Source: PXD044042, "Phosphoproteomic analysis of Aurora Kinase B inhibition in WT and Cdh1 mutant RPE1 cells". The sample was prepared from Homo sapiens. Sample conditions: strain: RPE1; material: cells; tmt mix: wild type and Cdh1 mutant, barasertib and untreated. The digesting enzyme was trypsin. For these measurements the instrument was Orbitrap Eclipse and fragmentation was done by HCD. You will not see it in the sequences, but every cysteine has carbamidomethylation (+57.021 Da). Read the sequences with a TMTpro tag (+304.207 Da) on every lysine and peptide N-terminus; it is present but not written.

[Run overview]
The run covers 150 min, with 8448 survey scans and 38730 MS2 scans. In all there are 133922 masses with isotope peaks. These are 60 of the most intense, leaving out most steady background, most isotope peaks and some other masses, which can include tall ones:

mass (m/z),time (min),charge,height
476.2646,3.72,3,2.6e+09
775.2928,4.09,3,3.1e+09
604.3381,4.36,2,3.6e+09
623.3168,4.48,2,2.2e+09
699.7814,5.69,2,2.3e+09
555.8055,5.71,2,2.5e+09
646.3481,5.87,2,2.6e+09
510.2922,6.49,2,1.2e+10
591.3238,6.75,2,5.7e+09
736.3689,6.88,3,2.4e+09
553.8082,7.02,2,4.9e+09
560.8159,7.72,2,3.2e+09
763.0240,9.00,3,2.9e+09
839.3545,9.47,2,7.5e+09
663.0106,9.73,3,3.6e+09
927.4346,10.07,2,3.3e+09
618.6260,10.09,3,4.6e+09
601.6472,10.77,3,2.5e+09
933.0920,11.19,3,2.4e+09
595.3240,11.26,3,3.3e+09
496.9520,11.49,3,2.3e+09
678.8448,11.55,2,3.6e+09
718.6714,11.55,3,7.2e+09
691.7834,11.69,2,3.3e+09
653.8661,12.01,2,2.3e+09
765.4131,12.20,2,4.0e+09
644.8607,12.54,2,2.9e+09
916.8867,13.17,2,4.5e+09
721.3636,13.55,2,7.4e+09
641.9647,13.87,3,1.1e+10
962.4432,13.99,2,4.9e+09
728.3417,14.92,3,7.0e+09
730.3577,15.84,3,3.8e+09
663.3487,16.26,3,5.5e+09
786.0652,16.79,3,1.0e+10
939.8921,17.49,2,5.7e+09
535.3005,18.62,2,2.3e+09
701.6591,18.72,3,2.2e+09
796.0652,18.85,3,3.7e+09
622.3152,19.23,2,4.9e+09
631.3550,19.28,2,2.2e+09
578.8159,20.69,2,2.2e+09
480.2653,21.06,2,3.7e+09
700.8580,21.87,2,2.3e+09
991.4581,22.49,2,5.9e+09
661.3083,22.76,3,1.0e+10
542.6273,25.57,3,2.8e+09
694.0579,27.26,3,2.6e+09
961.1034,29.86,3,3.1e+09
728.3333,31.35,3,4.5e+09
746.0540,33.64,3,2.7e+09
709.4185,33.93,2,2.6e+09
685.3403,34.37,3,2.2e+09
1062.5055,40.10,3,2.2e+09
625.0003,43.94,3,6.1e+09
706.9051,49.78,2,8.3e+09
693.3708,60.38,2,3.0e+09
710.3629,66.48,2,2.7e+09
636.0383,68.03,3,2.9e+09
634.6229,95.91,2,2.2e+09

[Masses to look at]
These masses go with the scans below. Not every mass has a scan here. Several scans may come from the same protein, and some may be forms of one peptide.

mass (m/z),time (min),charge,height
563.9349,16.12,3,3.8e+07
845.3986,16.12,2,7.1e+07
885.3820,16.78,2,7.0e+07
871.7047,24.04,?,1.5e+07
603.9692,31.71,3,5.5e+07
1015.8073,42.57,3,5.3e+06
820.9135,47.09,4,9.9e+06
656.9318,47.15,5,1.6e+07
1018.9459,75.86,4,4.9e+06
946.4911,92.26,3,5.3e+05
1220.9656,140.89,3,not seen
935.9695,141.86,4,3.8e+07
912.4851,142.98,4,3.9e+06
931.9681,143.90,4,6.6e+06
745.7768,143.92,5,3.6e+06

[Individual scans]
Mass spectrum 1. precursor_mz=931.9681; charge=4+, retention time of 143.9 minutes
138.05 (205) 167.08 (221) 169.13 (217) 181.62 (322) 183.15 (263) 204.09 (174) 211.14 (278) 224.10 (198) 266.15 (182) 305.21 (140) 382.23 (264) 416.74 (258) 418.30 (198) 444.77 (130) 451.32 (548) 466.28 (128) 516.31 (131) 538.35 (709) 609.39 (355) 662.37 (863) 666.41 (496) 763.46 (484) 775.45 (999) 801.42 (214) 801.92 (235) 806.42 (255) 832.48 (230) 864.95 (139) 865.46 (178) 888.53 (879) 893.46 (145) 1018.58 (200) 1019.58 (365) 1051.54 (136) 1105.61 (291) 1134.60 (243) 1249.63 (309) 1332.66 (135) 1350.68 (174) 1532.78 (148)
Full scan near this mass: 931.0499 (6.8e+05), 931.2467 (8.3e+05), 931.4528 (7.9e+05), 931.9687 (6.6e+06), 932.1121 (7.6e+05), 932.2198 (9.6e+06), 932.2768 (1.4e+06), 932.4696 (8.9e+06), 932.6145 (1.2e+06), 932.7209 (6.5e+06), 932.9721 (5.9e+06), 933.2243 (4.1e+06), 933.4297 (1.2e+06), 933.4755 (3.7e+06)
Marked peaks: {"b4+": 775.45, "b5+": 888.53, "b3+": 662.37, "y2+": 538.35, "y1+": 451.32, "y4+": 666.41, "y5+": 763.46, "b6+": 1019.58, "y3+": 609.39, "b8+": 1249.63, "y9-H3PO4+": 1105.61, "PL internal": 211.14, "y5++": 382.23, "PL-CO internal": 183.15, "y6-H3PO4++": 416.74, "b7+": 1134.60, "y6-H3PO4+": 832.48, "y8-H3PO4+": 1018.58, "b1+": 418.30, "b9+": 1350.68, "b11-H3PO4+": 1532.78, "cleaved tag": 305.21, "b9-H2O+": 1332.66, "y7-H3PO4++": 466.28}
Peptide call: LEDILMDDTLS(+79.97)PVGVTDPLLSSVS(+79.97)PGASK
Confidence: 98%
Also possible: none
Protein: Microphthalmia-associated transcription factor (MITF, O75030)

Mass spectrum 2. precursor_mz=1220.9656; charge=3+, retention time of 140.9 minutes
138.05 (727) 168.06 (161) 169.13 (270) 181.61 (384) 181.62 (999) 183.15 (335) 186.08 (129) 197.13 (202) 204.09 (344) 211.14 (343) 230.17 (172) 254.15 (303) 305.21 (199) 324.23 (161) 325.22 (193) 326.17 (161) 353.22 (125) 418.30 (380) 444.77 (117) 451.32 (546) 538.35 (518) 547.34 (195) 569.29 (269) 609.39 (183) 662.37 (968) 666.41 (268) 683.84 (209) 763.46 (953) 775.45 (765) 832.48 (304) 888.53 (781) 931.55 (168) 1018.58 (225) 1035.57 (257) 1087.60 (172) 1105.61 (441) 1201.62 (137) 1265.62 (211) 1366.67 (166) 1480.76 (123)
Compared with scan 1, this peptide measures about 63.97 Da lighter. Recurring here: that scan's b3+, b4+, b5+, y1+, y2+, y3+, y4+ and y5+.
Marked peaks: {"b3+": 662.37, "y5+": 763.46, "b5+": 888.53, "b4+": 775.45, "y1+": 451.32, "y2+": 538.35, "y9-H3PO4+": 1105.61, "b1+": 418.30, "PL internal": 211.14, "PL-CO internal": 183.15, "y6-H3PO4+": 832.48, "PVG internal": 254.15, "PV-CO internal": 169.13, "PVGVTD internal": 569.29, "y4+": 666.41, "b6+": 1035.57, "y8-H3PO4+": 1018.58, "b8+": 1265.62, "PV internal": 197.13, "cleaved tag": 305.21, "b2+": 547.34, "y3+": 609.39, "y7-H3PO4+": 931.55, "b9+": 1366.67, "PLL internal": 324.23, "DPL internal": 326.17, "b8-CH4SO+": 1201.62, "PVGV internal": 353.22}
Peptide call: LEDILM(+15.99)DDTLSPVGVTDPLLSSVS(+79.97)PGASK
Confidence: 99%
Also possible: none
Protein: Microphthalmia-associated transcription factor (MITF, O75030)

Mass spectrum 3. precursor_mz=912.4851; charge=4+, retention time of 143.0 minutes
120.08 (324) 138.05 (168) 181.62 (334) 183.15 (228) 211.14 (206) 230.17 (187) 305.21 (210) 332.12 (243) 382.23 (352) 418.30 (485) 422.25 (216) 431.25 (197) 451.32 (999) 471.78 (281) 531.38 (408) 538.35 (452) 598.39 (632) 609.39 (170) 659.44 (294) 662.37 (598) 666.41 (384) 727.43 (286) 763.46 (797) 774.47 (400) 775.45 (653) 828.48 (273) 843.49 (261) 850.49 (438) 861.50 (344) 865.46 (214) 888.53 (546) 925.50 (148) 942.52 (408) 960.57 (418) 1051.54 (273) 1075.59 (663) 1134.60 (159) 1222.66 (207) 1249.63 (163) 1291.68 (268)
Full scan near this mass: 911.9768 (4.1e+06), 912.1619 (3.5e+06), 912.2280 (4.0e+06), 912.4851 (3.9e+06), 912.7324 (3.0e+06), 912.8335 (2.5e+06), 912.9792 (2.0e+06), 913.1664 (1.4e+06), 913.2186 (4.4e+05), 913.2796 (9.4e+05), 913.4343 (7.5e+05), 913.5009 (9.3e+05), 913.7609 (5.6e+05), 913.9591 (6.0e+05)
Marked peaks: {"y1+": 451.32, "y5+": 763.46, "b4+": 775.45, "b3+": 662.37, "b5+": 888.53, "b1+": 418.30, "y2+": 538.35, "y6+": 850.49, "y4+": 666.41, "y5++": 382.23, "PL-CO internal": 183.15, "cleaved tag": 305.21, "PL internal": 211.14, "y3+": 609.39, "b8+": 1249.63, "b7+": 1134.60}
Peptide call: LEDILMDDTLS(+79.97)PVGVTDPLLSSVSPGASK selected as M+2
Confidence: 45%
Also possible: LEDILMDDT(+79.97)LSPVGVTDPLLSSVSPGASK selected as M+2 [20%]; LEDILMDDTLSPVGVTDPLLS(+79.97)SVSPGASK selected as M+2 [15%]; LEDILMDDTLSPVGVTDPLLSS(+79.97)VSPGASK selected as M+2 [10%]
Protein: Microphthalmia-associated transcription factor (MITF, O75030)

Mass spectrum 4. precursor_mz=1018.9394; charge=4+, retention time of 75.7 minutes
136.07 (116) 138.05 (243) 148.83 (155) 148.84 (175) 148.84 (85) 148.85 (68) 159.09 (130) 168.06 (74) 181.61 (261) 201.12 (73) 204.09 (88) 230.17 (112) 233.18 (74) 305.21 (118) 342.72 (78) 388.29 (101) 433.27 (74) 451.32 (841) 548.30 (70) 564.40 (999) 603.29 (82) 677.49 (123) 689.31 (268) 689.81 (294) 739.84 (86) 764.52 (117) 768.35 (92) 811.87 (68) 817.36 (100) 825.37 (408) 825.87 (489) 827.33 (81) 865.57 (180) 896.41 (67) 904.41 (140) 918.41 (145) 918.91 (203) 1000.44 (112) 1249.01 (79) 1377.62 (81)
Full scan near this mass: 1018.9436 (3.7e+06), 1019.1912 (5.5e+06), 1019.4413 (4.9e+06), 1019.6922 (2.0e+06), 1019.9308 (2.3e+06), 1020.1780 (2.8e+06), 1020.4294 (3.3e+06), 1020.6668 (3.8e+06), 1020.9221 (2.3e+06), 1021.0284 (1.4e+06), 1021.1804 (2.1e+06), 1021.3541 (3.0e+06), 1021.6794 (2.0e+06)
Marked peaks: {"y2+": 564.40, "y1+": 451.32, "b12++ isotope": 825.87, "b12++": 825.37, "b9++ isotope": 689.81, "b9++": 689.31, "b13++ isotope": 918.91, "y5+": 865.57, "b13++": 918.41, "imm(W)": 159.09, "y3+": 677.49, "cleaved tag": 305.21, "y4+": 764.52, "imm(Y)": 136.07, "b11++": 768.35, "b10++": 739.84, "b7++": 603.29, "b9+": 1377.62, "b1+": 433.27, "VT internal": 201.12, "b2+": 548.30}
Peptide call: QDRENEEGDTGNWYSSDEDEGGS(+79.97)S(+79.97)VTSILK
Confidence: 15%
Also possible: QDRENEEGDTGNWYSS(+79.97)DEDEGGSS(+79.97)VTSILK [15%]; QDRENEEGDTGNWYS(+79.97)S(+79.97)DEDEGGSSVTSILK [15%]; QDRENEEGDTGNWYSS(+79.97)DEDEGGS(+79.97)SVTSILK [10%]
Protein: Zinc finger CCCH domain-containing protein 4 (ZC3H4, Q9UPT8), if the peptide is right

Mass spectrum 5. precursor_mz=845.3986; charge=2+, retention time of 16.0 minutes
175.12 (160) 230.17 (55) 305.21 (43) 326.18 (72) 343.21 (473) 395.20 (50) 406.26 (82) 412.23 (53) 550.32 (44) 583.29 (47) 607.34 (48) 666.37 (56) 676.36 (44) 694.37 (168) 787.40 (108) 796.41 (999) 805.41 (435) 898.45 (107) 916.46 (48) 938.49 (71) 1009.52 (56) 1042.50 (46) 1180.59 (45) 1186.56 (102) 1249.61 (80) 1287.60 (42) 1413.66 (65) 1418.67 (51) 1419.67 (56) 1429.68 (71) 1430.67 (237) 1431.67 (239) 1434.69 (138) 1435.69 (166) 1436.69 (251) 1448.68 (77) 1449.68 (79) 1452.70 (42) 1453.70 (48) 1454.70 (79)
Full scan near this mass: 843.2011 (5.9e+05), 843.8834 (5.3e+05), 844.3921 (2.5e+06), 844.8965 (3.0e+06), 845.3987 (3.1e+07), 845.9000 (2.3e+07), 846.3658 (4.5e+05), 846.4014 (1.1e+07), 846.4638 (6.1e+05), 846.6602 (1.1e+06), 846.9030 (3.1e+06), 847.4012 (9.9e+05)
Marked peaks: {"precursor-H3PO4++": 796.41, "y3+": 343.21, "b5+": 694.37, "y1+": 175.12, "y9-H3PO4+": 898.45, "y13-H3PO4+": 1186.56, "b1+": 406.26, "b11-H3PO4+": 1249.61, "y3-NH3+": 326.18, "b7+": 938.49, "b8+": 1009.52, "a5+": 666.37, "y4-H3PO4+": 412.23, "b4+": 607.34, "y6-H3PO4+": 583.29, "y11-H3PO4+": 1042.50, "b10+": 1180.59, "b5-H2O+": 676.36, "b3+": 550.32, "cleaved tag": 305.21}
Peptide call: TGSGSPFAGNS(+79.97)PAR
Confidence: 99%
Also possible: none
Protein: Zinc finger CCCH domain-containing protein 4 (ZC3H4, Q9UPT8)

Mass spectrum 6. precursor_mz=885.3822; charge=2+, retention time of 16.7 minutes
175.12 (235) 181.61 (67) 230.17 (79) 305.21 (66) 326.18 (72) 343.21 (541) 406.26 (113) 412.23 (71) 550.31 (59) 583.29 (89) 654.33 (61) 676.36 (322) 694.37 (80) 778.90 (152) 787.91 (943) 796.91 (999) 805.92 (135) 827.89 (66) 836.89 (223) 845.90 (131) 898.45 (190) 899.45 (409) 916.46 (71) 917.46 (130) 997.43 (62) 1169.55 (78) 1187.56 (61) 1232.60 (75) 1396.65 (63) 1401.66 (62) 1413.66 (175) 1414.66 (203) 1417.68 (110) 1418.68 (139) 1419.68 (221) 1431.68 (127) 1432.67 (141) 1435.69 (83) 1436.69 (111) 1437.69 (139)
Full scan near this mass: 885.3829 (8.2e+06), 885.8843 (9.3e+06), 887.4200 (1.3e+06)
Against scan 5, the neutral mass is about 79.97 Da heavier. The peaks in common include that scan's b1+, b3+, y1+ and y3+.
Marked peaks: {"y3+": 343.21, "b5-H3PO4+": 676.36, "y1+": 175.12, "y9-H3PO4+": 898.45, "b1+": 406.26, "y6-H3PO4+": 583.29, "y3-NH3+": 326.18, "y4-H3PO4+": 412.23, "cleaved tag": 305.21, "y7-H3PO4+": 654.33, "b3+": 550.31}
Peptide call: TGSGS(+79.97)PFAGNS(+79.97)PAR
Confidence: 98%
Also possible: none
Protein: Zinc finger CCCH domain-containing protein 4 (ZC3H4, Q9UPT8)

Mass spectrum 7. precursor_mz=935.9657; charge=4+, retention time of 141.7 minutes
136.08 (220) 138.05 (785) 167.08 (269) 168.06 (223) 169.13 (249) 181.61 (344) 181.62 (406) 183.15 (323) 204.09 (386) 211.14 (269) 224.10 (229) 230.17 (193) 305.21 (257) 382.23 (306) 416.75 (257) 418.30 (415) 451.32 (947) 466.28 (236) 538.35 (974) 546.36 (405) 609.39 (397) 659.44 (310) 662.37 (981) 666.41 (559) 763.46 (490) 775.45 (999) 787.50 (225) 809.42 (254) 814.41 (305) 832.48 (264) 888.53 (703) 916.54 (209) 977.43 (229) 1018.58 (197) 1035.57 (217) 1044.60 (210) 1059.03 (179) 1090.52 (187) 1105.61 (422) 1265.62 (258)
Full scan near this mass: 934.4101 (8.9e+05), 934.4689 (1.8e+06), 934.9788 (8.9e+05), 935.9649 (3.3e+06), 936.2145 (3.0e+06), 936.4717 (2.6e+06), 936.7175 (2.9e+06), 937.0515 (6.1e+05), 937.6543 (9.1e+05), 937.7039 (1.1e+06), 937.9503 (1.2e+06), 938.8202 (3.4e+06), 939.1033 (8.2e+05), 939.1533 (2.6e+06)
Relative to scan 2, this peptide measures about 79.96 Da heavier. The peaks in common include scan 2's b5+, b6+, b8+, y1+, y2+, y3+, y4+ and y5+.
Marked peaks: {"b4+": 775.45, "b3+": 662.37, "y2+": 538.35, "y1+": 451.32, "b5+": 888.53, "y4+": 666.41, "y5+": 763.46, "y9-H3PO4+": 1105.61, "b1+": 418.30, "y3+": 609.39, "PL-CO internal": 183.15, "y5++": 382.23, "PL internal": 211.14, "y6-H3PO4+": 832.48, "b8+": 1265.62, "y6-H3PO4++": 416.75, "cleaved tag": 305.21, "y7-H3PO4++": 466.28, "b6+": 1035.57, "y8-H3PO4+": 1018.58}
Peptide call: LEDILM(+15.99)DDTLS(+79.97)PVGVTDPLLSSVS(+79.97)PGASK
Confidence: 75%
Also possible: LEDILM(+15.99)DDT(+79.97)LSPVGVTDPLLSSVS(+79.97)PGASK [15%]; LEDILM(+15.99)DDTLSPVGVT(+79.97)DPLLSSVS(+79.97)PGASK [5%]
Protein: Microphthalmia-associated transcription factor (MITF, O75030)

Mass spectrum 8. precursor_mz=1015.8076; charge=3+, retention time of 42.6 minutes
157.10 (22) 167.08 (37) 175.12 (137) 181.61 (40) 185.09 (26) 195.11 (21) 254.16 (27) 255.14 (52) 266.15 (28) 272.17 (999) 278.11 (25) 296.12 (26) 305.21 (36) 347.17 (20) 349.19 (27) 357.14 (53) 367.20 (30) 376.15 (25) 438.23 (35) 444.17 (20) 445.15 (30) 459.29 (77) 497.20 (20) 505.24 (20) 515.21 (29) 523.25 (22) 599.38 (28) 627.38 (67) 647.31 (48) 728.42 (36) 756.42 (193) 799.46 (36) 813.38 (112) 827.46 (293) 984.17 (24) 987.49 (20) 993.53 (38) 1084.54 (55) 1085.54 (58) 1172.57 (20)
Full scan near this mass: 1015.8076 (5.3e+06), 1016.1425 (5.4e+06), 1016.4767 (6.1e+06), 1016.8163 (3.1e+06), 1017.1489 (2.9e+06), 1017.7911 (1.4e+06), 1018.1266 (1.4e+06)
Marked peaks: {"y2+": 272.17, "b6+": 827.46, "b5+": 756.42, "y1+": 175.12, "b2+": 459.29, "b4+": 627.38, "y10+ isotope": 1085.54, "y10+": 1084.54, "PSGD internal": 357.14, "y2-NH3+": 255.14, "y5+": 647.31, "b8-H2O+": 993.53, "PS-H2O internal": 167.08, "a5+": 728.42, "cleaved tag": 305.21, "a6+": 799.46, "PPATA internal": 438.23, "PPAT internal": 367.20, "PPA internal": 266.15, "a4+": 599.38, "y2-H2O+": 254.16, "PS internal": 185.09, "PYD internal": 376.15, "PS-CO internal": 157.10, "PP internal": 195.11, "y9+": 987.49}
Peptide call: PGPAEAPSPTASPSGDAS(+79.97)PPATAPYDPR
Confidence: 30%
Also possible: PGPAEAPS(+79.97)PTASPSGDASPPATAPYDPR [30%]; PGPAEAPSPTAS(+79.97)PSGDASPPATAPYDPR [20%]; PGPAEAPSPTASPS(+79.97)GDASPPATAPYDPR [5%]
Protein: Zinc finger CCCH domain-containing protein 4 (ZC3H4, Q9UPT8)

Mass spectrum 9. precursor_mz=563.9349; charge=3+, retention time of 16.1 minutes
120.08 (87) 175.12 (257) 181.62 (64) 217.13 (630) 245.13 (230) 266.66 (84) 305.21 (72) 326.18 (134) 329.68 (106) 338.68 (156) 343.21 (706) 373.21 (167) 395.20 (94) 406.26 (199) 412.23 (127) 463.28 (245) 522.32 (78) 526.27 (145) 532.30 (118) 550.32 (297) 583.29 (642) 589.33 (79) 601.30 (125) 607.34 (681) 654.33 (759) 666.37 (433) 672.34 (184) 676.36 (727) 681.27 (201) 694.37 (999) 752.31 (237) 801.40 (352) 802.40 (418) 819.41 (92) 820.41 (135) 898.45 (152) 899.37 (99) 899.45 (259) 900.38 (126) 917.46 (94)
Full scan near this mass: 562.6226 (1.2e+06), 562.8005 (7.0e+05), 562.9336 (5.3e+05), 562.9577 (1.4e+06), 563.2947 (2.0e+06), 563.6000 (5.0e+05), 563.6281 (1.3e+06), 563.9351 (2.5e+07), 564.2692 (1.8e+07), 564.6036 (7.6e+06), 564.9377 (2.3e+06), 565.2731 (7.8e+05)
The same neutral mass as scan 5, in a different charge state and at about the same time. Shared peaks include scan 5's b1+, b3+, b4+, b5+, y1+ and y3+.
Marked peaks: {"b5+": 694.37, "y7-H3PO4+": 654.33, "b5-H2O+": 676.36, "y3+": 343.21, "b4+": 607.34, "y6-H3PO4+": 583.29, "PF-CO internal": 217.13, "a5+": 666.37, "y8-H3PO4+": 801.40, "b3+": 550.32, "y1+": 175.12, "b2+": 463.28, "y7+": 752.31, "PF internal": 245.13, "y6+": 681.27, "b1+": 406.26, "y9-H3PO4+": 898.45, "y5-H3PO4+": 526.27, "y3-NH3+": 326.18, "y4-H3PO4+": 412.23, "b3-H2O+": 532.30, "y8+": 899.37, "imm(F)": 120.08, "b4-H2O+": 589.33, "a3+": 522.32, "cleaved tag": 305.21}
Peptide call: TGSGSPFAGNS(+79.97)PAR
Confidence: 99%
Also possible: none
Protein: Zinc finger CCCH domain-containing protein 4 (ZC3H4, Q9UPT8)

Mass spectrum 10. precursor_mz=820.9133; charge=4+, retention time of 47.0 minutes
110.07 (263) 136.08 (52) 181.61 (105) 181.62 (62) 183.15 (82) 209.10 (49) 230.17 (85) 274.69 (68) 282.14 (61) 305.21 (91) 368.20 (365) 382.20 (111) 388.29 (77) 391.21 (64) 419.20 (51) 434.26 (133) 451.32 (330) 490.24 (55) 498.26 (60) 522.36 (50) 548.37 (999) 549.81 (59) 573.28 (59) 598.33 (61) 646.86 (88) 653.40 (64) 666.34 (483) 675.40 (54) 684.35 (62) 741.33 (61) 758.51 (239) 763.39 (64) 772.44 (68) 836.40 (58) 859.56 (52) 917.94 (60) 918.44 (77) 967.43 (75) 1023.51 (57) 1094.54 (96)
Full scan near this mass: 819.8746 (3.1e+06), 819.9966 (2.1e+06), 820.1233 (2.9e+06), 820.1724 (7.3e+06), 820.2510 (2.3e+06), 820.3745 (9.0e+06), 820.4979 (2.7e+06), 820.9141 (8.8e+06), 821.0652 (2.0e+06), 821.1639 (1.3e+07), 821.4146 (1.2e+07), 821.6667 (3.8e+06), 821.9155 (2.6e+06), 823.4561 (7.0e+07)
Marked peaks: {"y2+": 548.37, "b3-H3PO4+": 666.34, "y1+": 451.32, "imm(H)": 110.07, "y4+": 758.51, "b1+": 434.26, "b7-H3PO4+": 1094.54, "cleaved tag": 305.21, "b13-H3PO4++ isotope": 918.44, "y2++": 274.69, "b4-H3PO4+": 763.39, "PPS internal": 282.14, "PSHQQY internal": 741.33, "b13-H3PO4++": 917.94, "b12-H3PO4++": 836.40, "b6-H3PO4+": 1023.51, "PPSHA internal": 490.24, "y5+": 859.56, "imm(Y)": 136.08, "PPSH internal": 419.20, "HA internal": 209.10}
Peptide call: EYS(+79.97)PPYAPSHQQYPPSHATPLPK
Confidence: 90%
Also possible: EYSPPYAPS(+79.97)HQQYPPSHATPLPK [5%]
Protein: Zinc finger CCCH domain-containing protein 4 (ZC3H4, Q9UPT8)

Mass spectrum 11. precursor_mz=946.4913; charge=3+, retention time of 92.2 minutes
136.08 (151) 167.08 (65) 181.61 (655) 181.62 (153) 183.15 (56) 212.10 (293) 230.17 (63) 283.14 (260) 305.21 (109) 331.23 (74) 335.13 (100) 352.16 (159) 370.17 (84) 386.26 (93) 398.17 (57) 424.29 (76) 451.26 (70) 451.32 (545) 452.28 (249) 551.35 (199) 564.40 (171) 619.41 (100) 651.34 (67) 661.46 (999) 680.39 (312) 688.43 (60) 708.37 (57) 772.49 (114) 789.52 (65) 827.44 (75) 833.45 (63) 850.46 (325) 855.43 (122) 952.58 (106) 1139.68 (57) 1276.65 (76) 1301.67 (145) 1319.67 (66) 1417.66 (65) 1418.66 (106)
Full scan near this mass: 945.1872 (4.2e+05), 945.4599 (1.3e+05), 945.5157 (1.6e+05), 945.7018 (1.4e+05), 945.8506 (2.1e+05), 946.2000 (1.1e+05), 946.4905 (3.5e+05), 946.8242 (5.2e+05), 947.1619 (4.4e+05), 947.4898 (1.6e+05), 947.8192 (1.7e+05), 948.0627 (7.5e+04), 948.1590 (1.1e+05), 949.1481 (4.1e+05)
Marked peaks: {"y3+": 661.46, "y1+": 451.32, "b5-H3PO4+": 850.46, "b3+": 680.39, "PN internal": 212.10, "PNA internal": 283.14, "b1+": 452.28, "b2+": 551.35, "y2+": 564.40, "imm(Y)": 136.08, "y4-NH3+": 772.49, "cleaved tag": 305.21, "y5+": 952.58, "b10+ isotope": 1418.66, "PNAS internal": 370.17, "a1+": 424.29, "y3++": 331.23, "b10-H3PO4+": 1319.67, "b10+": 1417.66, "y4+": 789.52, "DPNA internal": 398.17}
Peptide call: FVETS(+79.97)PSGLDPNASVYQPLK
Confidence: 80%
Also possible: FVET(+79.97)SPSGLDPNASVYQPLK [10%]; FVETSPS(+79.97)GLDPNASVYQPLK [5%]
Protein: Macoilin (MACO1, Q8N5G2)

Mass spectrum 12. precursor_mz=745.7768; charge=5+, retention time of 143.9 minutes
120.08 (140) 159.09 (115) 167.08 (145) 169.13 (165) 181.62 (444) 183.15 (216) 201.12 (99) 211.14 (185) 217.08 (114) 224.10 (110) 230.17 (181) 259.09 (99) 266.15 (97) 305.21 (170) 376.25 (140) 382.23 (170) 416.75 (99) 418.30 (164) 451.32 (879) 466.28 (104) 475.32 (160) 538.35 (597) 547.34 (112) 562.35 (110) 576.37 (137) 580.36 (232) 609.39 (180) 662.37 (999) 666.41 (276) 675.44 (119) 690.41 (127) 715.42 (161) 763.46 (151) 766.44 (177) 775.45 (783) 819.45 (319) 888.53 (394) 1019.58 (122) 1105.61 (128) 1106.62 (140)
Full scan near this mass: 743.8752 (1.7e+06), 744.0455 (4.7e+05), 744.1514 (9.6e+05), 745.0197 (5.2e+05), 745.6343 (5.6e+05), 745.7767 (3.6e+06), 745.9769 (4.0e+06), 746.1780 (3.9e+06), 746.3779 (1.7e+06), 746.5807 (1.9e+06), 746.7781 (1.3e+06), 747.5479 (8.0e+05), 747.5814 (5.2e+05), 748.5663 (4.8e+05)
Same neutral mass as scan 1, at another charge and at about the same time. Recurring here: scan 1's b5+, b6+, y1+, y2+, y3+, y4+, y5+ and y5++.
Marked peaks: {"b3+": 662.37, "y1+": 451.32, "b4+": 775.45, "y2+": 538.35, "b5+": 888.53, "y4+": 666.41, "PL-CO internal": 183.15, "PL internal": 211.14, "y3+": 609.39, "y5++": 382.23, "cleaved tag": 305.21, "b1+": 418.30, "y5+": 763.46, "y9-H3PO4+ isotope": 1106.62, "y9-H3PO4+": 1105.61, "b6+": 1019.58, "DT internal": 217.08, "b2+": 547.34, "y7-H3PO4++": 466.28, "y6-H3PO4++": 416.75, "VT internal": 201.12}
Peptide call: LEDILMDDTLS(+79.97)PVGVTDPLLSSVS(+79.97)PGASK
Confidence: 60%
Also possible: LEDILMDDT(+79.97)LSPVGVTDPLLSSVS(+79.97)PGASK [30%]; LEDILMDDTLSPVGVT(+79.97)DPLLSSVS(+79.97)PGASK [5%]
Protein: Microphthalmia-associated transcription factor (MITF, O75030)

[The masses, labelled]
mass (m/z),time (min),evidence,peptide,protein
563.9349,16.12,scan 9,TGSGSPFAGNS(+79.97)PAR,ZC3H4
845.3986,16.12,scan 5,TGSGSPFAGNS(+79.97)PAR,ZC3H4
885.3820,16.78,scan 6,TGSGS(+79.97)PFAGNS(+79.97)PAR,ZC3H4
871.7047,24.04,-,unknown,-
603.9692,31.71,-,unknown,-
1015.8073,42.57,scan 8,PGPAEAPSPTASPSGDAS(+79.97)PPATAPYDPR (site uncertain),ZC3H4
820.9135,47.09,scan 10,EYS(+79.97)PPYAPSHQQYPPSHATPLPK (site uncertain),ZC3H4
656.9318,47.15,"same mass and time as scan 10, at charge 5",EYS(+79.97)PPYAPSHQQYPPSHATPLPK (site uncertain),ZC3H4
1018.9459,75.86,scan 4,QDRENEEGDTGNWYSSDEDEGGS(+79.97)S(+79.97)VTSILK (only a guess),"ZC3H4, if the peptide is right"
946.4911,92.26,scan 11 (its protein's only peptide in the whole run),FVETS(+79.97)PSGLDPNASVYQPLK (site uncertain),MACO1 (rests on one peptide)
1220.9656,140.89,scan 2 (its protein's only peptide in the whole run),LEDILM(+15.99)DDTLSPVGVTDPLLSSVS(+79.97)PGASK,MITF (rests on one peptide)
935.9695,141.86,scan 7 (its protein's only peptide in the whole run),LEDILM(+15.99)DDTLS(+79.97)PVGVTDPLLSSVS(+79.97)PGASK (site uncertain),MITF (rests on one peptide)
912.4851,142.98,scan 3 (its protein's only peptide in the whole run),LEDILMDDTLS(+79.97)PVGVTDPLLSSVSPGASK selected as M+2 (site uncertain),MITF (rests on one peptide)
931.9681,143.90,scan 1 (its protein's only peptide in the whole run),LEDILMDDTLS(+79.97)PVGVTDPLLSSVS(+79.97)PGASK,MITF (rests on one peptide)
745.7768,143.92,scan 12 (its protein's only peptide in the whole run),LEDILMDDTLS(+79.97)PVGVTDPLLSSVS(+79.97)PGASK (site uncertain),MITF (rests on one peptide)

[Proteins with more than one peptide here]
- Scans 5, 6, 8, 9 and 10: 3 peptides of Zinc finger CCCH domain-containing protein 4 (ZC3H4, Q9UPT8). These scans cover residues 157-179, 1097-1124 and 1265-1278 of its 1303 residues. Scan 4 may belong here too.